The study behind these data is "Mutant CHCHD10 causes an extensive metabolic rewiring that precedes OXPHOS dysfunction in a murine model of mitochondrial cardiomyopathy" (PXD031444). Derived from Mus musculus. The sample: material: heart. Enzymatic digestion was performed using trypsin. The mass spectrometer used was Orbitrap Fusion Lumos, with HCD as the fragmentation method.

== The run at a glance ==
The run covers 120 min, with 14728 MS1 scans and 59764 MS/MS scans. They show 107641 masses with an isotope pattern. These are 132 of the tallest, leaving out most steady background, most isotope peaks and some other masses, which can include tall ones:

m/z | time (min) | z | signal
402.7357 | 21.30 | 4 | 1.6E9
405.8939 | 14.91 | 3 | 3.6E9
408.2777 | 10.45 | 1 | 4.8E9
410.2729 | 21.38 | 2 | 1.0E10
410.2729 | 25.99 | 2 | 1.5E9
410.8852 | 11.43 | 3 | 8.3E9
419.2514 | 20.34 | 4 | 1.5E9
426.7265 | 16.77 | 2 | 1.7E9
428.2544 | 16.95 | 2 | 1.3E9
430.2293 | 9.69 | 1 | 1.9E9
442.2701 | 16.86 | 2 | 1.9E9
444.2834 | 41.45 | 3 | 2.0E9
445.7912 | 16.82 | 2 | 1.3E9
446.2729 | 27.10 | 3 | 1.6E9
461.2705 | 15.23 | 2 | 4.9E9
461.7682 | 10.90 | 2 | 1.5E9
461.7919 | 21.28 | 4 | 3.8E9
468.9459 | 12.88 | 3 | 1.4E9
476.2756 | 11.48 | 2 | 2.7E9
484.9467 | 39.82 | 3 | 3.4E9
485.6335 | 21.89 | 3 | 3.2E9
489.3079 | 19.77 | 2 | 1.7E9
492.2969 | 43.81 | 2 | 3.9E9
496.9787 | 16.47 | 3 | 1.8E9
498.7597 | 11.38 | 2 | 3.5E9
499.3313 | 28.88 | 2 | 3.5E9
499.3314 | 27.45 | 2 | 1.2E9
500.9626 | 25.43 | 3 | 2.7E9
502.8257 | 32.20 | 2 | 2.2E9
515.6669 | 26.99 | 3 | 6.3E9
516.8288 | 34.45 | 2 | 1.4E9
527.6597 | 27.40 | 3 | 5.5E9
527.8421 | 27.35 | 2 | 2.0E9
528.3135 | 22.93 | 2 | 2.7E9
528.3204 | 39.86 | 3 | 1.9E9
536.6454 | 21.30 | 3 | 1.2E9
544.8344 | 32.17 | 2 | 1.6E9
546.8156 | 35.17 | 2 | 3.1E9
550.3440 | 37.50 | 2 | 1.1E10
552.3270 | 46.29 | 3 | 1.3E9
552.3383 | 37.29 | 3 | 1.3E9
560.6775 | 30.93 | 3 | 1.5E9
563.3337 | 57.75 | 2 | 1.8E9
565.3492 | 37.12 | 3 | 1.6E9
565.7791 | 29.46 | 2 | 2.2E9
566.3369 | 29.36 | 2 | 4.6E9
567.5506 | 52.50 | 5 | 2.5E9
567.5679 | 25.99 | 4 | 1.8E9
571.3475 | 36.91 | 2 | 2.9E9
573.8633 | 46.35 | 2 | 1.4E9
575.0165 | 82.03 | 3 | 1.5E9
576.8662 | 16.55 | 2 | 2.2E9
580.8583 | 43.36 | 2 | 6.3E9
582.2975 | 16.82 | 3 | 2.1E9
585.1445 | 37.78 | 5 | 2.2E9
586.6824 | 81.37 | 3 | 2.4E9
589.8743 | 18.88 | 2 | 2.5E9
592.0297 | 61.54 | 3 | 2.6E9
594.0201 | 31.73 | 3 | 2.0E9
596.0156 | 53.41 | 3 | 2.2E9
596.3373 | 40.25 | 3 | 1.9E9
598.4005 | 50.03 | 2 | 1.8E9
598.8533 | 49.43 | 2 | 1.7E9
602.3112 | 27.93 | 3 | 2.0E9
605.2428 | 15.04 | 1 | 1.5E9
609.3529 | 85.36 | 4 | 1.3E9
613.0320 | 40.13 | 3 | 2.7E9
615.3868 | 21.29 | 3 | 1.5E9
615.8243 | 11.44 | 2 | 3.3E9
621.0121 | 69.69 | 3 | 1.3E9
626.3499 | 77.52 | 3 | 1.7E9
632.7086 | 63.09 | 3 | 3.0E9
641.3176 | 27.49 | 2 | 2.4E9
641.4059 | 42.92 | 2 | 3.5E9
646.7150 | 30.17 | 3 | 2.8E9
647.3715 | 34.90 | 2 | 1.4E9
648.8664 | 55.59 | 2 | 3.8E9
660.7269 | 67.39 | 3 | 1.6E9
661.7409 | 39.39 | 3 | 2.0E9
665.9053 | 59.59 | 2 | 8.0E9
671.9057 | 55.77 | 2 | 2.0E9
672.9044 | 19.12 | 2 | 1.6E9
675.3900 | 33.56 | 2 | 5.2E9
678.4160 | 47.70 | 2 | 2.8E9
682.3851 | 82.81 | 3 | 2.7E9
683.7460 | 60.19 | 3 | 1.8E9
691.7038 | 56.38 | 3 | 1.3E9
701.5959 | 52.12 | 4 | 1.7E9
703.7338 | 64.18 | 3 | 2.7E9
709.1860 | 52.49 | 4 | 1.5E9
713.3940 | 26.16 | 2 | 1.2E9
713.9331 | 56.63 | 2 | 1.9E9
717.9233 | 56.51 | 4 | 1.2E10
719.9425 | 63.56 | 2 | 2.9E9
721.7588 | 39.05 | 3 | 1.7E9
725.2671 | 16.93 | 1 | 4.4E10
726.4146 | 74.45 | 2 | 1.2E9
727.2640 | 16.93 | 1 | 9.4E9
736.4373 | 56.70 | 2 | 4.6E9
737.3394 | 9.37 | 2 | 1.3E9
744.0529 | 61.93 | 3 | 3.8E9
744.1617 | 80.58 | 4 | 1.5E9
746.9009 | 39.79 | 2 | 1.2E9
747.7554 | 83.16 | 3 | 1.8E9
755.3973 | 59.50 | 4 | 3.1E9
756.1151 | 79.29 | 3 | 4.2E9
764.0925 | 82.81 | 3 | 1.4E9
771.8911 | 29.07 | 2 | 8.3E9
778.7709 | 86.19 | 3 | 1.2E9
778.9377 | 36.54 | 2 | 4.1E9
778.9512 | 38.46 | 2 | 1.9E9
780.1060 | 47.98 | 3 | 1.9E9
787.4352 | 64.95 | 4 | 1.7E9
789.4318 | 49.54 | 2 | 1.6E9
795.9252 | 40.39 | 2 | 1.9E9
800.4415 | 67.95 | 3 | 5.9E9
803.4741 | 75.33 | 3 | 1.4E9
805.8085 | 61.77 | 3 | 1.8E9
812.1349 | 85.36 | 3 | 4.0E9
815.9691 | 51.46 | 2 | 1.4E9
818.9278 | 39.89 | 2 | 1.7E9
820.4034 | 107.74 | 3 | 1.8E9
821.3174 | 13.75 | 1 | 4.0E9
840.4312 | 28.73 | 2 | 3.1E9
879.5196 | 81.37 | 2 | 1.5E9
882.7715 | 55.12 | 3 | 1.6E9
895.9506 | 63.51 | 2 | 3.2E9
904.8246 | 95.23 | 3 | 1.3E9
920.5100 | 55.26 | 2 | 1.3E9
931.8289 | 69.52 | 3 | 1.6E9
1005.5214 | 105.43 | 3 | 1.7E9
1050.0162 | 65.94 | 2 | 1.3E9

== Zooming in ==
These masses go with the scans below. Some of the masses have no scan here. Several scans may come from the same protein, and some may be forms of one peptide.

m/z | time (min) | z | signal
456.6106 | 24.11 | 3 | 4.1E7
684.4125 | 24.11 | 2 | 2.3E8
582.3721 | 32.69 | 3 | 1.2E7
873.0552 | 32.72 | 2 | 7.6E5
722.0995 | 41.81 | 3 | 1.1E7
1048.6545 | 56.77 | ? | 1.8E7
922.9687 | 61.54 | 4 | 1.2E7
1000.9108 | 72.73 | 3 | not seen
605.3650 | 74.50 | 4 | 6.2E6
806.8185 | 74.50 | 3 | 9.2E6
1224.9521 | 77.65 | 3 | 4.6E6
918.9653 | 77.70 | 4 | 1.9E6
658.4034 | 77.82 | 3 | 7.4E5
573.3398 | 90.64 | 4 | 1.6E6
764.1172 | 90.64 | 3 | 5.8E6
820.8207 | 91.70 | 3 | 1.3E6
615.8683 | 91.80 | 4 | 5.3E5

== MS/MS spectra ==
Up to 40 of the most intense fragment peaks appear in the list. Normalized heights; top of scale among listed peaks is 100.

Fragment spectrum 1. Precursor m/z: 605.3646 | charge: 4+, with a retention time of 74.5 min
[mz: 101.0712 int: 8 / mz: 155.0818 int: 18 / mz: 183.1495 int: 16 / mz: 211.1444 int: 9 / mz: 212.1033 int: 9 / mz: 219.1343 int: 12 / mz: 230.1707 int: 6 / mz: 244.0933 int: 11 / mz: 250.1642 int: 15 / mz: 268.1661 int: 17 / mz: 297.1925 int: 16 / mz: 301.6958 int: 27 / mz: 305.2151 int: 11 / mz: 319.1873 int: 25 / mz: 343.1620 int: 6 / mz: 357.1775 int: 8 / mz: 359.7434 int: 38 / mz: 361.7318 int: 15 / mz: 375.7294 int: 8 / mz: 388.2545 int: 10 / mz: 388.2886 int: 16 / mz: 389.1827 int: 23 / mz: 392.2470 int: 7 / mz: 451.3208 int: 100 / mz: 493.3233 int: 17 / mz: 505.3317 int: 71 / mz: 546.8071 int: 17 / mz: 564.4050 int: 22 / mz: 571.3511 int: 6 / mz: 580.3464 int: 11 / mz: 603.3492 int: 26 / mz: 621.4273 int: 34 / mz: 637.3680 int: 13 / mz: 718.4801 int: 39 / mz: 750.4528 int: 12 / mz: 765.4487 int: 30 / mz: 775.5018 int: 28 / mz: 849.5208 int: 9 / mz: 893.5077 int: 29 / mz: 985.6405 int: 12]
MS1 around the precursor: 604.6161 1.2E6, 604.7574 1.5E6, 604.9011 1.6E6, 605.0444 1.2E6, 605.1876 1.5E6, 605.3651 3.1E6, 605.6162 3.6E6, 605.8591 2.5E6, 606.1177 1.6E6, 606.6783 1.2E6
Peptide candidates:
#1 K(+304.21)M(+15.99)GLVDQLVEPLGPGIK(+304.21) (good)
#2 (+304.21)-KM(+15.99)GLVDQLVEPLGPGIK(+304.21) (speculative)
The doubt is over which residue is modified.
From: Trifunctional enzyme subunit alpha, mitochondrial (Hadha, Q8BMS1)
Peaks accounted for (top candidate):
[mz: 101.0712 int: 8 assignment: imm. Q / mz: 155.0818 int: 18 assignment: internal GP / mz: 183.1495 int: 16 assignment: internal PL-CO / mz: 211.1444 int: 9 assignment: internal PL / mz: 212.1033 int: 9 assignment: internal GPG / mz: 219.1343 int: 12 assignment: ? / mz: 230.1707 int: 6 assignment: ? / mz: 244.0933 int: 11 assignment: internal DQ / mz: 250.1642 int: 15 assignment: ? / mz: 268.1661 int: 17 assignment: internal PLG / mz: 297.1925 int: 16 assignment: ? / mz: 301.6958 int: 27 assignment: ? / mz: 305.2151 int: 11 assignment: whole tag / mz: 319.1873 int: 25 assignment: b3^2 / mz: 343.1620 int: 6 assignment: internal VDQ / mz: 357.1775 int: 8 assignment: internal DQL / mz: 359.7434 int: 38 assignment: y4^2 / mz: 361.7318 int: 15 assignment: ? / mz: 375.7294 int: 8 assignment: b4^2 / mz: 388.2545 int: 10 assignment: y5^2 / mz: 388.2886 int: 16 assignment: ? / mz: 389.1827 int: 23 assignment: ? / mz: 392.2470 int: 7 assignment: ? / mz: 451.3208 int: 100 assignment: y1 / mz: 493.3233 int: 17 assignment: y7^2 / mz: 505.3317 int: 71 assignment: ? / mz: 546.8071 int: 17 assignment: b7^2 / mz: 564.4050 int: 22 assignment: y2 / mz: 571.3511 int: 6 assignment: ? / mz: 580.3464 int: 11 assignment: b2 / mz: 603.3492 int: 26 assignment: b8^2 / mz: 621.4273 int: 34 assignment: y3 / mz: 637.3680 int: 13 assignment: b3 / mz: 718.4801 int: 39 assignment: y4 / mz: 750.4528 int: 12 assignment: b4 / mz: 765.4487 int: 30 assignment: ? / mz: 775.5018 int: 28 assignment: y5 / mz: 849.5208 int: 9 assignment: b5 / mz: 893.5077 int: 29 assignment: ? / mz: 985.6405 int: 12 assignment: y7]

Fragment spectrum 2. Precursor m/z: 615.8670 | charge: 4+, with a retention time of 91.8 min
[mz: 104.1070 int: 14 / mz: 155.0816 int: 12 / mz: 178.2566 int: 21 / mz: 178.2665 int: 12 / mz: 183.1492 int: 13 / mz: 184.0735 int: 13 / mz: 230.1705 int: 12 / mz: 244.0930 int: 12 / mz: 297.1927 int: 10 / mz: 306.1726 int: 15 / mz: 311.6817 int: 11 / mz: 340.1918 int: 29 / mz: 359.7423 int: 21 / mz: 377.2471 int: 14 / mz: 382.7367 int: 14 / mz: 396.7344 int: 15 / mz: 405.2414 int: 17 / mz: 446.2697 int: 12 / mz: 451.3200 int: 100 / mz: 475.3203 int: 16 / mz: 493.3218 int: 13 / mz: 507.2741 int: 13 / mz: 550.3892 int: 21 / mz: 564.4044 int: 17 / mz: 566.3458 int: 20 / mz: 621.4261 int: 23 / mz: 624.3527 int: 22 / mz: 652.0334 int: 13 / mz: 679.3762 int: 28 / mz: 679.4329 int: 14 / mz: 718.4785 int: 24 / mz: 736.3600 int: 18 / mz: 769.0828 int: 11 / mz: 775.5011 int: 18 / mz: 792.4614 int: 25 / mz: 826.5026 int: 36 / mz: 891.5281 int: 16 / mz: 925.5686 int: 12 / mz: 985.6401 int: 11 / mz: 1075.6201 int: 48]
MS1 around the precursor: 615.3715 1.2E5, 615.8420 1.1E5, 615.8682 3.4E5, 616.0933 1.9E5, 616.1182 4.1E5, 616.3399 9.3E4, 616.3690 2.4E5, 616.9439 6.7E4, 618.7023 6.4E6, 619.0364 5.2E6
Against scan 1, the neutral mass is about 42.01 Da heavier. Shared peaks include that scan's y1, y2, y3, y4, y4^2, y5, y7 and y7^2. Shifted by that mass, divided by the ion's charge: scan 1's b3 to 679.3762, b3^2 to 340.1918, b4 to 792.4614, b4^2 to 396.7344, b5 to 891.5281.
Peptide candidates:
#1 (+304.21)-K(+42.01)M(+15.99)GLVDQLVEPLGPGIK(+304.21) (good)
From: Trifunctional enzyme subunit alpha, mitochondrial (Hadha, Q8BMS1)
Peaks accounted for:
[mz: 104.1070 int: 14 assignment: ? / mz: 155.0816 int: 12 assignment: internal GP / mz: 178.2566 int: 21 assignment: ? / mz: 178.2665 int: 12 assignment: ? / mz: 183.1492 int: 13 assignment: ? / mz: 184.0735 int: 13 assignment: ? / mz: 230.1705 int: 12 assignment: ? / mz: 244.0930 int: 12 assignment: internal DQ / mz: 297.1927 int: 10 assignment: ? / mz: 306.1726 int: 15 assignment: ? / mz: 311.6817 int: 11 assignment: b2^2 / mz: 340.1918 int: 29 assignment: b3^2 / mz: 359.7423 int: 21 assignment: y4^2 / mz: 377.2471 int: 14 assignment: ? / mz: 382.7367 int: 14 assignment: ? / mz: 396.7344 int: 15 assignment: b4^2 / mz: 405.2414 int: 17 assignment: ? / mz: 446.2697 int: 12 assignment: b5^2 / mz: 451.3200 int: 100 assignment: y1 / mz: 475.3203 int: 16 assignment: b1 / mz: 493.3218 int: 13 assignment: y7^2 / mz: 507.2741 int: 13 assignment: ? / mz: 550.3892 int: 21 assignment: ? / mz: 564.4044 int: 17 assignment: y2 / mz: 566.3458 int: 20 assignment: ? / mz: 621.4261 int: 23 assignment: y3 / mz: 624.3527 int: 22 assignment: b8^2 / mz: 652.0334 int: 13 assignment: ? / mz: 679.3762 int: 28 assignment: b3 / mz: 679.4329 int: 14 assignment: ? / mz: 718.4785 int: 24 assignment: y4 / mz: 736.3600 int: 18 assignment: ? / mz: 769.0828 int: 11 assignment: ? / mz: 775.5011 int: 18 assignment: y5 / mz: 792.4614 int: 25 assignment: b4 / mz: 826.5026 int: 36 assignment: ? / mz: 891.5281 int: 16 assignment: b5 / mz: 925.5686 int: 12 assignment: ? / mz: 985.6401 int: 11 assignment: y7 / mz: 1075.6201 int: 48 assignment: ?]

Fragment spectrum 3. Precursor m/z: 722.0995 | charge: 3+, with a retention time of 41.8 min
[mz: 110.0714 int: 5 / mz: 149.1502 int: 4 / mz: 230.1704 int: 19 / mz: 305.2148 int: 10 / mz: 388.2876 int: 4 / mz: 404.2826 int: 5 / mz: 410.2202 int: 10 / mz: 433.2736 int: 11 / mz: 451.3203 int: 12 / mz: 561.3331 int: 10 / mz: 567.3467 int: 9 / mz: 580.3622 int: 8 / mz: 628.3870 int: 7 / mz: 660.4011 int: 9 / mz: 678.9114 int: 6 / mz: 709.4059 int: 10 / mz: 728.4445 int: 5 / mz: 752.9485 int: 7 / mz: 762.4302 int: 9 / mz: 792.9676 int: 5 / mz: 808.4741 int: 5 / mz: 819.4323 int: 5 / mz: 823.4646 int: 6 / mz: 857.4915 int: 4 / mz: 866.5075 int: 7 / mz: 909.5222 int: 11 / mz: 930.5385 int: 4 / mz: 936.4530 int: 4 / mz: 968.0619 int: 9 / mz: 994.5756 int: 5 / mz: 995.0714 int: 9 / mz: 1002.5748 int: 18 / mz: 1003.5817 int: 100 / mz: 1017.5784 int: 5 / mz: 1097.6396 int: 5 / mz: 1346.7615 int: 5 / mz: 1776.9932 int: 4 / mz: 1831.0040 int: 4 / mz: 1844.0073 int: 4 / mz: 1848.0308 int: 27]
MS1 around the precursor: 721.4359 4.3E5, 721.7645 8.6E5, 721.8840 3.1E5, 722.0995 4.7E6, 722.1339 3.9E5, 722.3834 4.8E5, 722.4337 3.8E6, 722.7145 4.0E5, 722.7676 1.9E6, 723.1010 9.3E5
Peptide candidates:
#1 (+304.21)-QQVYK(+304.21)TVEEK(+304.21) (firm)
From: Trifunctional enzyme subunit alpha, mitochondrial (Hadha, Q8BMS1)
Peaks accounted for:
[mz: 110.0714 int: 5 assignment: ? / mz: 149.1502 int: 4 assignment: ? / mz: 230.1704 int: 19 assignment: ? / mz: 305.2148 int: 10 assignment: whole tag / mz: 388.2876 int: 4 assignment: ? / mz: 404.2826 int: 5 assignment: ? / mz: 410.2202 int: 10 assignment: ? / mz: 433.2736 int: 11 assignment: b1 / mz: 451.3203 int: 12 assignment: y1 / mz: 561.3331 int: 10 assignment: b2 / mz: 567.3467 int: 9 assignment: ? / mz: 580.3622 int: 8 assignment: y2 / mz: 628.3870 int: 7 assignment: b5^2 / mz: 660.4011 int: 9 assignment: b3 / mz: 678.9114 int: 6 assignment: b6^2 / mz: 709.4059 int: 10 assignment: y3 / mz: 728.4445 int: 5 assignment: b7^2 / mz: 752.9485 int: 7 assignment: y7^2 / mz: 762.4302 int: 9 assignment: ? / mz: 792.9676 int: 5 assignment: b8^2 / mz: 808.4741 int: 5 assignment: y4 / mz: 819.4323 int: 5 assignment: ? / mz: 823.4646 int: 6 assignment: b4 / mz: 857.4915 int: 4 assignment: b9^2 / mz: 866.5075 int: 7 assignment: y9^2 / mz: 909.5222 int: 11 assignment: y5 / mz: 930.5385 int: 4 assignment: ? / mz: 936.4530 int: 4 assignment: ? / mz: 968.0619 int: 9 assignment: ? / mz: 994.5756 int: 5 assignment: ? / mz: 995.0714 int: 9 assignment: ? / mz: 1002.5748 int: 18 assignment: ? / mz: 1003.5817 int: 100 assignment: ? / mz: 1017.5784 int: 5 assignment: ? / mz: 1097.6396 int: 5 assignment: ? / mz: 1346.7615 int: 5 assignment: ? / mz: 1776.9932 int: 4 assignment: ? / mz: 1831.0040 int: 4 assignment: ? / mz: 1844.0073 int: 4 assignment: ? / mz: 1848.0308 int: 27 assignment: ?]

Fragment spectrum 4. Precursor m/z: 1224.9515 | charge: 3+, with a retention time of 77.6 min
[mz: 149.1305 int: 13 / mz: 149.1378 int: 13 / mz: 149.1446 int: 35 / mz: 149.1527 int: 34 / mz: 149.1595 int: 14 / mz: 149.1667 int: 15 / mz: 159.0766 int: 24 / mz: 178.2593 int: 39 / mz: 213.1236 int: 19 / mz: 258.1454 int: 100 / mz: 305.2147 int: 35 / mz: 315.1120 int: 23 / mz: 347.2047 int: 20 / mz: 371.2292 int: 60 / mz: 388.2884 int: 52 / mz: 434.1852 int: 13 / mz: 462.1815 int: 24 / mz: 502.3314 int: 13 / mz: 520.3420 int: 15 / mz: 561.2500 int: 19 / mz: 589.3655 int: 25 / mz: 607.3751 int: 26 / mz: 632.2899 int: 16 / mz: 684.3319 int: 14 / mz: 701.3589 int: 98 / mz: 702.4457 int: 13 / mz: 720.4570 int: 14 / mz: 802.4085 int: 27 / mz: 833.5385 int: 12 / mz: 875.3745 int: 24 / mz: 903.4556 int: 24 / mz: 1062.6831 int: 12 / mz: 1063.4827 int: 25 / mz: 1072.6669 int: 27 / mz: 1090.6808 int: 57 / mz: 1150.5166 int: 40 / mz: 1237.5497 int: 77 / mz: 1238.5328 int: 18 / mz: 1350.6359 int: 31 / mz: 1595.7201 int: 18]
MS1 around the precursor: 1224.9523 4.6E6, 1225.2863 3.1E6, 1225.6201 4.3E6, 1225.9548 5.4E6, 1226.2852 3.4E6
Peptide candidates:
#1 SAVLISSK(+304.21)PGC(+57.02)FVAGADINMLSSC(+57.02)TTPQEATR (good)
From: Trifunctional enzyme subunit alpha, mitochondrial (Hadha, Q8BMS1)
Peaks accounted for:
[mz: 149.1305 int: 13 assignment: ? / mz: 149.1378 int: 13 assignment: ? / mz: 149.1446 int: 35 assignment: ? / mz: 149.1527 int: 34 assignment: ? / mz: 149.1595 int: 14 assignment: ? / mz: 149.1667 int: 15 assignment: ? / mz: 159.0766 int: 24 assignment: b2 / mz: 178.2593 int: 39 assignment: ? / mz: 213.1236 int: 19 assignment: ? / mz: 258.1454 int: 100 assignment: b3 / mz: 305.2147 int: 35 assignment: whole tag / mz: 315.1120 int: 23 assignment: internal PGC(+57.02) / mz: 347.2047 int: 20 assignment: y3 / mz: 371.2292 int: 60 assignment: b4 / mz: 388.2884 int: 52 assignment: ? / mz: 434.1852 int: 13 assignment: ? / mz: 462.1815 int: 24 assignment: internal PGC(+57.02)F / mz: 502.3314 int: 13 assignment: internal SK(+304.21)-H2O / mz: 520.3420 int: 15 assignment: internal SK(+304.21) / mz: 561.2500 int: 19 assignment: internal PGC(+57.02)FV / mz: 589.3655 int: 25 assignment: internal SSK(+304.21)-H2O / mz: 607.3751 int: 26 assignment: internal SSK(+304.21) / mz: 632.2899 int: 16 assignment: internal PGC(+57.02)FVA / mz: 684.3319 int: 14 assignment: y6-NH3 / mz: 701.3589 int: 98 assignment: y6 / mz: 702.4457 int: 13 assignment: ? / mz: 720.4570 int: 14 assignment: internal ISSK(+304.21) / mz: 802.4085 int: 27 assignment: y7 / mz: 833.5385 int: 12 assignment: ? / mz: 875.3745 int: 24 assignment: ? / mz: 903.4556 int: 24 assignment: y8 / mz: 1062.6831 int: 12 assignment: a8 / mz: 1063.4827 int: 25 assignment: y9 / mz: 1072.6669 int: 27 assignment: b8-H2O / mz: 1090.6808 int: 57 assignment: b8 / mz: 1150.5166 int: 40 assignment: y10 / mz: 1237.5497 int: 77 assignment: y11 / mz: 1238.5328 int: 18 assignment: ? / mz: 1350.6359 int: 31 assignment: y12 / mz: 1595.7201 int: 18 assignment: y14]

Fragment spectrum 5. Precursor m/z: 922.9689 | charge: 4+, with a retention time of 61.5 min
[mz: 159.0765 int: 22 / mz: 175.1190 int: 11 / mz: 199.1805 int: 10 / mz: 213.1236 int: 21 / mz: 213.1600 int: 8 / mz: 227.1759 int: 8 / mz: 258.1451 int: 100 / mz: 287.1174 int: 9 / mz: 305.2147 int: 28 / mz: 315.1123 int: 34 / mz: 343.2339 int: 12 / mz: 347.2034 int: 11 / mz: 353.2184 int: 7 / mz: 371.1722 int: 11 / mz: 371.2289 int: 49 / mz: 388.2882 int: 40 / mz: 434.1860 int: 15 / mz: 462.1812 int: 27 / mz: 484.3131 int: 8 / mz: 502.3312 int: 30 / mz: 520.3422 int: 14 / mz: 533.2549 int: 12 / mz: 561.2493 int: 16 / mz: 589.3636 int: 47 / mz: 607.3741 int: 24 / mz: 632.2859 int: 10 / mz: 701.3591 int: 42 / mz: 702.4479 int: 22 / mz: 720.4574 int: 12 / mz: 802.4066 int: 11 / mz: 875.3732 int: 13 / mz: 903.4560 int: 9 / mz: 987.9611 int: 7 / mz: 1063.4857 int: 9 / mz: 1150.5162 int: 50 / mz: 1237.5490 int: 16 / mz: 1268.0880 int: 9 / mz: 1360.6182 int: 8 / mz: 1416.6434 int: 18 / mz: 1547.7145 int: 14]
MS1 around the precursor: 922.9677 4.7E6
Against scan 4, the neutral mass is about 16.01 Da heavier. Recurring here: scan 4's b4, y3, y6, y7, y8, y9, y10 and y11.
Peptide candidates:
#1 SAVLISSK(+304.21)P(+15.99)GC(+57.02)FVAGADINMLSSC(+57.02)TTPQEATR (tentative)
#2 SAVLISSK(+304.21)PGC(+57.02)FVAGADINM(+15.99)LSSC(+57.02)TTPQEATR (speculative)
The doubt is over which residue is modified.
From: Trifunctional enzyme subunit alpha, mitochondrial (Hadha, Q8BMS1)
Peaks accounted for (top candidate):
[mz: 159.0765 int: 22 assignment: b2 / mz: 175.1190 int: 11 assignment: y1 / mz: 199.1805 int: 10 assignment: internal LI-CO / mz: 213.1236 int: 21 assignment: ? / mz: 213.1600 int: 8 assignment: internal VL / mz: 227.1759 int: 8 assignment: internal LI / mz: 258.1451 int: 100 assignment: b3 / mz: 287.1174 int: 9 assignment: ? / mz: 305.2147 int: 28 assignment: whole tag / mz: 315.1123 int: 34 assignment: ? / mz: 343.2339 int: 12 assignment: a4 / mz: 347.2034 int: 11 assignment: y3 / mz: 353.2184 int: 7 assignment: b4-H2O / mz: 371.1722 int: 11 assignment: ? / mz: 371.2289 int: 49 assignment: b4 / mz: 388.2882 int: 40 assignment: ? / mz: 434.1860 int: 15 assignment: ? / mz: 462.1812 int: 27 assignment: ? / mz: 484.3131 int: 8 assignment: b5 / mz: 502.3312 int: 30 assignment: internal SK(+304.21)-H2O / mz: 520.3422 int: 14 assignment: internal SK(+304.21) / mz: 533.2549 int: 12 assignment: ? / mz: 561.2493 int: 16 assignment: ? / mz: 589.3636 int: 47 assignment: internal SSK(+304.21)-H2O / mz: 607.3741 int: 24 assignment: internal SSK(+304.21) / mz: 632.2859 int: 10 assignment: ? / mz: 701.3591 int: 42 assignment: y6 / mz: 702.4479 int: 22 assignment: ? / mz: 720.4574 int: 12 assignment: internal ISSK(+304.21) / mz: 802.4066 int: 11 assignment: y7 / mz: 875.3732 int: 13 assignment: ? / mz: 903.4560 int: 9 assignment: y8 / mz: 987.9611 int: 7 assignment: ? / mz: 1063.4857 int: 9 assignment: y9 / mz: 1150.5162 int: 50 assignment: y10 / mz: 1237.5490 int: 16 assignment: y11 / mz: 1268.0880 int: 9 assignment: ? / mz: 1360.6182 int: 8 assignment: ? / mz: 1416.6434 int: 18 assignment: ? / mz: 1547.7145 int: 14 assignment: ?]

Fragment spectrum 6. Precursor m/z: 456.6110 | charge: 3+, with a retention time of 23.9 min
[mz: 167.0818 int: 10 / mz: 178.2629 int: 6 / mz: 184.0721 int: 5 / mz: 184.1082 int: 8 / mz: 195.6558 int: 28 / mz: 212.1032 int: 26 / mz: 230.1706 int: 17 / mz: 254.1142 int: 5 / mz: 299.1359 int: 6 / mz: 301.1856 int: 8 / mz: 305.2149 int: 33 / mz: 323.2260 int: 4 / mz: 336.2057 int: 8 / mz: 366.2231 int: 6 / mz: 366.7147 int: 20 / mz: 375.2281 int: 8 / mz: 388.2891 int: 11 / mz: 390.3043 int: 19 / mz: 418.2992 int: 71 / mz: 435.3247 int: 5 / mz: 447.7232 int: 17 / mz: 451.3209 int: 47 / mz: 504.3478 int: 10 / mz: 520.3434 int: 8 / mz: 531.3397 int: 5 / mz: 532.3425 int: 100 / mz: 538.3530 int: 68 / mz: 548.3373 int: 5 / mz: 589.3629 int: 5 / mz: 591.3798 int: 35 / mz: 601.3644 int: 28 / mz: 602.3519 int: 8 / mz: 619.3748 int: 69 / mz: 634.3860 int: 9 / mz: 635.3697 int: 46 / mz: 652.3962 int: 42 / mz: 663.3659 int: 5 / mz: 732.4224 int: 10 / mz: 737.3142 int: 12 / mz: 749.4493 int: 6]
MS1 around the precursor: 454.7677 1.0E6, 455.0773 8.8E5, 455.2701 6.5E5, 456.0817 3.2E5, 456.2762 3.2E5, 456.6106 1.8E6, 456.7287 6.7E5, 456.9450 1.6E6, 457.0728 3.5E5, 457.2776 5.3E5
Peptide candidates:
#1 (+304.21)-INSPNSK(+304.21) (firm)
From: Trifunctional enzyme subunit alpha, mitochondrial (Hadha, Q8BMS1)
Peaks accounted for:
[mz: 167.0818 int: 10 assignment: ? / mz: 178.2629 int: 6 assignment: ? / mz: 184.0721 int: 5 assignment: ? / mz: 184.1082 int: 8 assignment: internal PN-CO / mz: 195.6558 int: 28 assignment: ? / mz: 212.1032 int: 26 assignment: internal PN / mz: 230.1706 int: 17 assignment: ? / mz: 254.1142 int: 5 assignment: ? / mz: 299.1359 int: 6 assignment: internal NSP / mz: 301.1856 int: 8 assignment: ? / mz: 305.2149 int: 33 assignment: whole tag / mz: 323.2260 int: 4 assignment: ? / mz: 336.2057 int: 8 assignment: ? / mz: 366.2231 int: 6 assignment: y4-H2O^2 / mz: 366.7147 int: 20 assignment: y4-NH3^2 / mz: 375.2281 int: 8 assignment: y4^2 / mz: 388.2891 int: 11 assignment: ? / mz: 390.3043 int: 19 assignment: a1 / mz: 418.2992 int: 71 assignment: b1 / mz: 435.3247 int: 5 assignment: ? / mz: 447.7232 int: 17 assignment: ? / mz: 451.3209 int: 47 assignment: y1 / mz: 504.3478 int: 10 assignment: a2 / mz: 520.3434 int: 8 assignment: y2-H2O / mz: 531.3397 int: 5 assignment: ? / mz: 532.3425 int: 100 assignment: b2 / mz: 538.3530 int: 68 assignment: y2 / mz: 548.3373 int: 5 assignment: ? / mz: 589.3629 int: 5 assignment: ? / mz: 591.3798 int: 35 assignment: a3 / mz: 601.3644 int: 28 assignment: b3-H2O / mz: 602.3519 int: 8 assignment: b3-NH3 / mz: 619.3748 int: 69 assignment: b3 / mz: 634.3860 int: 9 assignment: y3-H2O / mz: 635.3697 int: 46 assignment: y3-NH3 / mz: 652.3962 int: 42 assignment: y3 / mz: 663.3659 int: 5 assignment: ? / mz: 732.4224 int: 10 assignment: y4-NH3 / mz: 737.3142 int: 12 assignment: ? / mz: 749.4493 int: 6 assignment: y4]

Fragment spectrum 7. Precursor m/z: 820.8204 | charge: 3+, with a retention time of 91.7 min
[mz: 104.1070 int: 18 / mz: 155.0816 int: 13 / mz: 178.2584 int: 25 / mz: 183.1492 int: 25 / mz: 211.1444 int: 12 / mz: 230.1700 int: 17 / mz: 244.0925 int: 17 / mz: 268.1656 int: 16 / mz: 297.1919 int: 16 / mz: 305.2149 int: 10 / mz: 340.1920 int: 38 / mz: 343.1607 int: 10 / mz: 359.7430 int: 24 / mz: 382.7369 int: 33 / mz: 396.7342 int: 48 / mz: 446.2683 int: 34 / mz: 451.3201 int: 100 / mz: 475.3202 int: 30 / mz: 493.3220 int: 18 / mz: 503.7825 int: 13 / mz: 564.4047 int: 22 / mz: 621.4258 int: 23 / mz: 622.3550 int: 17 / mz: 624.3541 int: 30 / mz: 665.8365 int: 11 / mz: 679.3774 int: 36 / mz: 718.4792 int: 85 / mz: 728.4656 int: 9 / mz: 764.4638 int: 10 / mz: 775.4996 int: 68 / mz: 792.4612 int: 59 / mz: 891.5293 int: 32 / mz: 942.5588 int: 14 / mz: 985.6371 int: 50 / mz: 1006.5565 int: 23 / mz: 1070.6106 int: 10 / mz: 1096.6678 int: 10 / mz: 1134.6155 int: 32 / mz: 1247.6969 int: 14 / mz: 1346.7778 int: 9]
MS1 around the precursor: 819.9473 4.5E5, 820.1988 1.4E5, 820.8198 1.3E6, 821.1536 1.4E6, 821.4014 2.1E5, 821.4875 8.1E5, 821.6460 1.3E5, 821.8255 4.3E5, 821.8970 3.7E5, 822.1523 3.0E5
The same neutral mass as scan 2, at another charge and at about the same time. Recurring here: scan 2's y1, y2, y3, y4, y4^2, y5, y7 and y7^2.
Peptide candidates:
#1 (+304.21)-K(+42.01)M(+15.99)GLVDQLVEPLGPGIK(+304.21) (good)
From: Trifunctional enzyme subunit alpha, mitochondrial (Hadha, Q8BMS1)
Peaks accounted for:
[mz: 104.1070 int: 18 assignment: ? / mz: 155.0816 int: 13 assignment: internal GP / mz: 178.2584 int: 25 assignment: ? / mz: 183.1492 int: 25 assignment: internal PL-CO / mz: 211.1444 int: 12 assignment: internal PL / mz: 230.1700 int: 17 assignment: ? / mz: 244.0925 int: 17 assignment: internal DQ / mz: 268.1656 int: 16 assignment: internal PLG / mz: 297.1919 int: 16 assignment: ? / mz: 305.2149 int: 10 assignment: whole tag / mz: 340.1920 int: 38 assignment: b3^2 / mz: 343.1607 int: 10 assignment: internal VDQ / mz: 359.7430 int: 24 assignment: y4^2 / mz: 382.7369 int: 33 assignment: ? / mz: 396.7342 int: 48 assignment: b4^2 / mz: 446.2683 int: 34 assignment: b5^2 / mz: 451.3201 int: 100 assignment: y1 / mz: 475.3202 int: 30 assignment: b1 / mz: 493.3220 int: 18 assignment: y7^2 / mz: 503.7825 int: 13 assignment: b6^2 / mz: 564.4047 int: 22 assignment: y2 / mz: 621.4258 int: 23 assignment: y3 / mz: 622.3550 int: 17 assignment: b2 / mz: 624.3541 int: 30 assignment: b8^2 / mz: 665.8365 int: 11 assignment: ? / mz: 679.3774 int: 36 assignment: b3 / mz: 718.4792 int: 85 assignment: y4 / mz: 728.4656 int: 9 assignment: b4-CH4SO / mz: 764.4638 int: 10 assignment: a4 / mz: 775.4996 int: 68 assignment: y5 / mz: 792.4612 int: 59 assignment: b4 / mz: 891.5293 int: 32 assignment: b5 / mz: 942.5588 int: 14 assignment: b6-CH4SO / mz: 985.6371 int: 50 assignment: y7 / mz: 1006.5565 int: 23 assignment: b6 / mz: 1070.6106 int: 10 assignment: b7-CH4SO / mz: 1096.6678 int: 10 assignment: y8-H2O / mz: 1134.6155 int: 32 assignment: b7 / mz: 1247.6969 int: 14 assignment: b8 / mz: 1346.7778 int: 9 assignment: b9]

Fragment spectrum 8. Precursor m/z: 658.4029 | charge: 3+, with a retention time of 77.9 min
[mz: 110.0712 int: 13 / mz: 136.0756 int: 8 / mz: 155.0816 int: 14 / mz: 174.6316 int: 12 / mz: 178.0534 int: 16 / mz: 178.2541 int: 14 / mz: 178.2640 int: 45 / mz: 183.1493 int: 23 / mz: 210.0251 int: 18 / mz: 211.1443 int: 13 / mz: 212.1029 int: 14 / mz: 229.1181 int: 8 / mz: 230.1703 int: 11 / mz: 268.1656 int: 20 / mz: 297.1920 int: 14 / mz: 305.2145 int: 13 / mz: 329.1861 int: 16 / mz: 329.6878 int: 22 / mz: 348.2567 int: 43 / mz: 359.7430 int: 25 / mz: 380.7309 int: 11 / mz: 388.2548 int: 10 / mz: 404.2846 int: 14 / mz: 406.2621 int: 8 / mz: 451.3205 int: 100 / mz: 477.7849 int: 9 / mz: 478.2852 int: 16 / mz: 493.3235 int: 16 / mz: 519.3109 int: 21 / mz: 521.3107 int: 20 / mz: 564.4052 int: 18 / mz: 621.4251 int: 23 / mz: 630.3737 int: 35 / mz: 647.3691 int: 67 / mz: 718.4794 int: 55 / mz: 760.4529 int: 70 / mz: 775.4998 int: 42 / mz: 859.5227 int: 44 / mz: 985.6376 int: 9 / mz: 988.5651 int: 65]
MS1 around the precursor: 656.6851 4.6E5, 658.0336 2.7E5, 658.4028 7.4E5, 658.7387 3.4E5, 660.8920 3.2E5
Relative to scan 1, this peptide measures about 445.24 Da lighter. The peaks in common include that scan's y2, y3, y4, y4^2, y5, y5^2, y7 and y7^2. Moved by the same mass: scan 1's b5 to 404.2846 (b1 here).
Peptide candidates:
#1 (+304.21)-VDQLVEPLGPGIK(+304.21) (firm)
From: Trifunctional enzyme subunit alpha, mitochondrial (Hadha, Q8BMS1)
Peaks accounted for:
[mz: 110.0712 int: 13 assignment: ? / mz: 136.0756 int: 8 assignment: ? / mz: 155.0816 int: 14 assignment: internal GP / mz: 174.6316 int: 12 assignment: ? / mz: 178.0534 int: 16 assignment: ? / mz: 178.2541 int: 14 assignment: ? / mz: 178.2640 int: 45 assignment: ? / mz: 183.1493 int: 23 assignment: internal PL-CO / mz: 210.0251 int: 18 assignment: ? / mz: 211.1443 int: 13 assignment: internal PL / mz: 212.1029 int: 14 assignment: internal GPG / mz: 229.1181 int: 8 assignment: internal VE / mz: 230.1703 int: 11 assignment: ? / mz: 268.1656 int: 20 assignment: internal PLG / mz: 297.1920 int: 14 assignment: ? / mz: 305.2145 int: 13 assignment: whole tag / mz: 329.1861 int: 16 assignment: ? / mz: 329.6878 int: 22 assignment: ? / mz: 348.2567 int: 43 assignment: ? / mz: 359.7430 int: 25 assignment: y4^2 / mz: 380.7309 int: 11 assignment: ? / mz: 388.2548 int: 10 assignment: y5^2 / mz: 404.2846 int: 14 assignment: b1 / mz: 406.2621 int: 8 assignment: ? / mz: 451.3205 int: 100 assignment: y1 / mz: 477.7849 int: 9 assignment: ? / mz: 478.2852 int: 16 assignment: ? / mz: 493.3235 int: 16 assignment: y7^2 / mz: 519.3109 int: 21 assignment: b2 / mz: 521.3107 int: 20 assignment: ? / mz: 564.4052 int: 18 assignment: y2 / mz: 621.4251 int: 23 assignment: y3 / mz: 630.3737 int: 35 assignment: ? / mz: 647.3691 int: 67 assignment: b3 / mz: 718.4794 int: 55 assignment: y4 / mz: 760.4529 int: 70 assignment: b4 / mz: 775.4998 int: 42 assignment: y5 / mz: 859.5227 int: 44 assignment: b5 / mz: 985.6376 int: 9 assignment: y7 / mz: 988.5651 int: 65 assignment: b6]

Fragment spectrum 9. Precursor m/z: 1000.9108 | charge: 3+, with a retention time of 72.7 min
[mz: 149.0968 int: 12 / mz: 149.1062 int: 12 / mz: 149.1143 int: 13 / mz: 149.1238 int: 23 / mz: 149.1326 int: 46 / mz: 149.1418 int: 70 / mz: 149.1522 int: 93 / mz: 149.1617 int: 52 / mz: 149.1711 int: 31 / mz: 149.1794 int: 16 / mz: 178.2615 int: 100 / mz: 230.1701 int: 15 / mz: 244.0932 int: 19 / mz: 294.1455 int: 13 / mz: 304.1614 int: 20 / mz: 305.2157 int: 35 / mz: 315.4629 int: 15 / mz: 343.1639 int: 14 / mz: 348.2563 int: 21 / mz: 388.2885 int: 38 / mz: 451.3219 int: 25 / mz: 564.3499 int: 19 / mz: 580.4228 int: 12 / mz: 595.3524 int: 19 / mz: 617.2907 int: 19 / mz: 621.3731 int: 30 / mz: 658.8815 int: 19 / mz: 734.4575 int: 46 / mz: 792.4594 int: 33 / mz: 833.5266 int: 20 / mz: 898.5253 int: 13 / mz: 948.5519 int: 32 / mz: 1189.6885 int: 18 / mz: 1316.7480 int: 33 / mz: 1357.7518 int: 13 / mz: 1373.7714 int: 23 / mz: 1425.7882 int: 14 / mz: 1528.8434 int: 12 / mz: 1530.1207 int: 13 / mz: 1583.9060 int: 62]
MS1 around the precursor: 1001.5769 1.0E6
Peptide candidates:
#1 K(+304.21)MGLVDQLVEPLGPGIK(+304.21)SPEER (firm)
From: Trifunctional enzyme subunit alpha, mitochondrial (Hadha, Q8BMS1)
Peaks accounted for:
[mz: 149.0968 int: 12 assignment: ? / mz: 149.1062 int: 12 assignment: ? / mz: 149.1143 int: 13 assignment: ? / mz: 149.1238 int: 23 assignment: ? / mz: 149.1326 int: 46 assignment: ? / mz: 149.1418 int: 70 assignment: ? / mz: 149.1522 int: 93 assignment: ? / mz: 149.1617 int: 52 assignment: ? / mz: 149.1711 int: 31 assignment: ? / mz: 149.1794 int: 16 assignment: ? / mz: 178.2615 int: 100 assignment: ? / mz: 230.1701 int: 15 assignment: ? / mz: 244.0932 int: 19 assignment: ? / mz: 294.1455 int: 13 assignment: ? / mz: 304.1614 int: 20 assignment: y2 / mz: 305.2157 int: 35 assignment: whole tag / mz: 315.4629 int: 15 assignment: ? / mz: 343.1639 int: 14 assignment: internal VDQ / mz: 348.2563 int: 21 assignment: ? / mz: 388.2885 int: 38 assignment: ? / mz: 451.3219 int: 25 assignment: ? / mz: 564.3499 int: 19 assignment: b2 / mz: 580.4228 int: 12 assignment: ? / mz: 595.3524 int: 19 assignment: b8^2 / mz: 617.2907 int: 19 assignment: y5 / mz: 621.3731 int: 30 assignment: b3 / mz: 658.8815 int: 19 assignment: y9^2 / mz: 734.4575 int: 46 assignment: b4 / mz: 792.4594 int: 33 assignment: y12^2 / mz: 833.5266 int: 20 assignment: b5 / mz: 898.5253 int: 13 assignment: ? / mz: 948.5519 int: 32 assignment: b6 / mz: 1189.6885 int: 18 assignment: b8 / mz: 1316.7480 int: 33 assignment: y9 / mz: 1357.7518 int: 13 assignment: ? / mz: 1373.7714 int: 23 assignment: y10 / mz: 1425.7882 int: 14 assignment: ? / mz: 1528.8434 int: 12 assignment: ? / mz: 1530.1207 int: 13 assignment: ? / mz: 1583.9060 int: 62 assignment: y12]

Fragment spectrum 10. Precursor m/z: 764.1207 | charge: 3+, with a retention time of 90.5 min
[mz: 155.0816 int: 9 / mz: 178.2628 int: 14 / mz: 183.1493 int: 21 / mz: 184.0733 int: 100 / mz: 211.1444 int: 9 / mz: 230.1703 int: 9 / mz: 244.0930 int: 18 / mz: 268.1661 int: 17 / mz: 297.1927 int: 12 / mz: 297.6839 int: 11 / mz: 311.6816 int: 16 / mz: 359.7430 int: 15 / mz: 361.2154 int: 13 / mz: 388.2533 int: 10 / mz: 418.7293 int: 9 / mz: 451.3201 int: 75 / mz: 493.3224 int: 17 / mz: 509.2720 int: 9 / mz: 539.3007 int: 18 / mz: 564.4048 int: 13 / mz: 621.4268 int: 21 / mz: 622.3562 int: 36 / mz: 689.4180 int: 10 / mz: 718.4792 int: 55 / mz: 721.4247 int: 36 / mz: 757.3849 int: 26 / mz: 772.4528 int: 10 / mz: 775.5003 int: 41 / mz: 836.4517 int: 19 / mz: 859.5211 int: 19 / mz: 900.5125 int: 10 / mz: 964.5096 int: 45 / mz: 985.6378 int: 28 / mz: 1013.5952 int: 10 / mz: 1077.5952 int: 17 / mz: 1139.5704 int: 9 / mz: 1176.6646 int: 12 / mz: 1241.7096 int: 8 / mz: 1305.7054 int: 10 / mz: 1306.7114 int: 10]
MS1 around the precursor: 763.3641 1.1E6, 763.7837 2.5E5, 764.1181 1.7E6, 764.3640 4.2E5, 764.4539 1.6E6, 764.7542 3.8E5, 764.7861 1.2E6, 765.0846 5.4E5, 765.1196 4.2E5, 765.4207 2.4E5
Against scan 1, the neutral mass is about 128.09 Da lighter. The peaks in common include scan 1's y2, y3, y4, y4^2, y5, y5^2, y7 and y7^2. Shifted by that mass: scan 1's b3 to 509.2720 (b2 here), b4 to 622.3562 (b3 here), b5 to 721.4247 (b4 here).
Peptide candidates:
#1 (+304.21)-M(+15.99)GLVDQLVEPLGPGIK(+304.21) (firm)
From: Trifunctional enzyme subunit alpha, mitochondrial (Hadha, Q8BMS1)
Peaks accounted for:
[mz: 155.0816 int: 9 assignment: internal GP / mz: 178.2628 int: 14 assignment: ? / mz: 183.1493 int: 21 assignment: internal PL-CO / mz: 184.0733 int: 100 assignment: ? / mz: 211.1444 int: 9 assignment: internal PL / mz: 230.1703 int: 9 assignment: ? / mz: 244.0930 int: 18 assignment: internal DQ / mz: 268.1661 int: 17 assignment: internal PLG / mz: 297.1927 int: 12 assignment: ? / mz: 297.6839 int: 11 assignment: ? / mz: 311.6816 int: 16 assignment: ? / mz: 359.7430 int: 15 assignment: y4^2 / mz: 361.2154 int: 13 assignment: ? / mz: 388.2533 int: 10 assignment: y5^2 / mz: 418.7293 int: 9 assignment: ? / mz: 451.3201 int: 75 assignment: y1 / mz: 493.3224 int: 17 assignment: y7^2 / mz: 509.2720 int: 9 assignment: b2 / mz: 539.3007 int: 18 assignment: ? / mz: 564.4048 int: 13 assignment: y2 / mz: 621.4268 int: 21 assignment: y3 / mz: 622.3562 int: 36 assignment: b3 / mz: 689.4180 int: 10 assignment: ? / mz: 718.4792 int: 55 assignment: y4 / mz: 721.4247 int: 36 assignment: b4 / mz: 757.3849 int: 26 assignment: ? / mz: 772.4528 int: 10 assignment: b5-CH4SO / mz: 775.5003 int: 41 assignment: y5 / mz: 836.4517 int: 19 assignment: b5 / mz: 859.5211 int: 19 assignment: ? / mz: 900.5125 int: 10 assignment: b6-CH4SO / mz: 964.5096 int: 45 assignment: b6 / mz: 985.6378 int: 28 assignment: y7 / mz: 1013.5952 int: 10 assignment: b7-CH4SO / mz: 1077.5952 int: 17 assignment: b7 / mz: 1139.5704 int: 9 assignment: ? / mz: 1176.6646 int: 12 assignment: b8 / mz: 1241.7096 int: 8 assignment: b9-CH4SO / mz: 1305.7054 int: 10 assignment: b9 / mz: 1306.7114 int: 10 assignment: b9 13C]

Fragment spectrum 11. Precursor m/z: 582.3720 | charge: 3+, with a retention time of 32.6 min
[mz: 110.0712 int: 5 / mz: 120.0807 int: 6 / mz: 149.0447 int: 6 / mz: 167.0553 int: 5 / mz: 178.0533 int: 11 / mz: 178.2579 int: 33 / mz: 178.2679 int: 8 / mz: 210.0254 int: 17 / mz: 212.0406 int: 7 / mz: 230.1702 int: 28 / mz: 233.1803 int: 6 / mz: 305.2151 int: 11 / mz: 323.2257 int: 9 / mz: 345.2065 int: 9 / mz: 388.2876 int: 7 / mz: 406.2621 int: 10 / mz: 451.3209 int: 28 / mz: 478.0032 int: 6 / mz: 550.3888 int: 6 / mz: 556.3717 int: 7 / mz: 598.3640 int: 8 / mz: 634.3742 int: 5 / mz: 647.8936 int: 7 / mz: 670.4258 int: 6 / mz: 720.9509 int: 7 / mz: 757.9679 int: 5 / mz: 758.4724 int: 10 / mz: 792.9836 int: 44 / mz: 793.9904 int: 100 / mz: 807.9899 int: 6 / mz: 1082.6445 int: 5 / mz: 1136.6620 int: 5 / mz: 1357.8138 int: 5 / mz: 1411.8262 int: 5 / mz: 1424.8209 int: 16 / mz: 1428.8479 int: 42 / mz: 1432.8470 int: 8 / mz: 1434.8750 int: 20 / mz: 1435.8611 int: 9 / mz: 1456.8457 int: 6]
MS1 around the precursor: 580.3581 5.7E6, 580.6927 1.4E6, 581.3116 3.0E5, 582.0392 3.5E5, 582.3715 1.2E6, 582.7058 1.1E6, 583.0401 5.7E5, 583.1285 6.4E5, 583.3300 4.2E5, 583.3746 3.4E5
Peptide candidates:
#1 (+304.21)-TVEEK(+304.21)VK(+304.21) (good)
From: Trifunctional enzyme subunit alpha, mitochondrial (Hadha, Q8BMS1)
Peaks accounted for:
[mz: 110.0712 int: 5 assignment: ? / mz: 120.0807 int: 6 assignment: ? / mz: 149.0447 int: 6 assignment: ? / mz: 167.0553 int: 5 assignment: ? / mz: 178.0533 int: 11 assignment: ? / mz: 178.2579 int: 33 assignment: ? / mz: 178.2679 int: 8 assignment: ? / mz: 210.0254 int: 17 assignment: ? / mz: 212.0406 int: 7 assignment: ? / mz: 230.1702 int: 28 assignment: ? / mz: 233.1803 int: 6 assignment: ? / mz: 305.2151 int: 11 assignment: whole tag / mz: 323.2257 int: 9 assignment: ? / mz: 345.2065 int: 9 assignment: ? / mz: 388.2876 int: 7 assignment: ? / mz: 406.2621 int: 10 assignment: b1 / mz: 451.3209 int: 28 assignment: y1 / mz: 478.0032 int: 6 assignment: ? / mz: 550.3888 int: 6 assignment: y2 / mz: 556.3717 int: 7 assignment: y4^2 / mz: 598.3640 int: 8 assignment: b5^2 / mz: 634.3742 int: 5 assignment: b3 / mz: 647.8936 int: 7 assignment: b6^2 / mz: 670.4258 int: 6 assignment: y6^2 / mz: 720.9509 int: 7 assignment: ? / mz: 757.9679 int: 5 assignment: ? / mz: 758.4724 int: 10 assignment: ? / mz: 792.9836 int: 44 assignment: ? / mz: 793.9904 int: 100 assignment: ? / mz: 807.9899 int: 6 assignment: ? / mz: 1082.6445 int: 5 assignment: ? / mz: 1136.6620 int: 5 assignment: ? / mz: 1357.8138 int: 5 assignment: ? / mz: 1411.8262 int: 5 assignment: ? / mz: 1424.8209 int: 16 assignment: ? / mz: 1428.8479 int: 42 assignment: ? / mz: 1432.8470 int: 8 assignment: ? / mz: 1434.8750 int: 20 assignment: ? / mz: 1435.8611 int: 9 assignment: ? / mz: 1456.8457 int: 6 assignment: ?]

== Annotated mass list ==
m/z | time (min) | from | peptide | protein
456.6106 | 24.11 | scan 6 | (+304.21)-INSPNSK(+304.21) | Hadha
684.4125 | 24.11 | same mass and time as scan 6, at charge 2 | (+304.21)-INSPNSK(+304.21) | Hadha
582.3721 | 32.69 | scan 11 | (+304.21)-TVEEK(+304.21)VK(+304.21) | Hadha
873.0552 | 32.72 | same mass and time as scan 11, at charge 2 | (+304.21)-TVEEK(+304.21)VK(+304.21) | Hadha
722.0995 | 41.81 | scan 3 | (+304.21)-QQVYK(+304.21)TVEEK(+304.21) | Hadha
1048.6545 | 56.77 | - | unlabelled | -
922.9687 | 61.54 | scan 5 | SAVLISSK(+304.21)P(+15.99)GC(+57.02)FVAGADINMLSSC(+57.02)TTPQEATR (site uncertain) | Hadha
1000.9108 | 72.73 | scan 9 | K(+304.21)MGLVDQLVEPLGPGIK(+304.21)SPEER | Hadha
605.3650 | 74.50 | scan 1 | K(+304.21)M(+15.99)GLVDQLVEPLGPGIK(+304.21) (site uncertain) | Hadha
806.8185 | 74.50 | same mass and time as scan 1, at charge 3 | K(+304.21)M(+15.99)GLVDQLVEPLGPGIK(+304.21) (site uncertain) | Hadha
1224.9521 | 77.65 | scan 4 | SAVLISSK(+304.21)PGC(+57.02)FVAGADINMLSSC(+57.02)TTPQEATR | Hadha
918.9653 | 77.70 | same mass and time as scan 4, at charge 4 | SAVLISSK(+304.21)PGC(+57.02)FVAGADINMLSSC(+57.02)TTPQEATR | Hadha
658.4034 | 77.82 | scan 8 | (+304.21)-VDQLVEPLGPGIK(+304.21) | Hadha
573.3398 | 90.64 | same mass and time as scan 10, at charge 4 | (+304.21)-M(+15.99)GLVDQLVEPLGPGIK(+304.21) | Hadha
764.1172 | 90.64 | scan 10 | (+304.21)-M(+15.99)GLVDQLVEPLGPGIK(+304.21) | Hadha
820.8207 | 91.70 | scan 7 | (+304.21)-K(+42.01)M(+15.99)GLVDQLVEPLGPGIK(+304.21) | Hadha
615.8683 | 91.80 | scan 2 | (+304.21)-K(+42.01)M(+15.99)GLVDQLVEPLGPGIK(+304.21) | Hadha

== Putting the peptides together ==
- Scans 1, 2, 3, 4, 5, 6, 7, 8, 9, 10 and 11: 8 peptides of Trifunctional enzyme subunit alpha, mitochondrial (Hadha, Q8BMS1). These scans cover residues 54-60, 87-118, 214-235 and 280-291 of its 763 residues.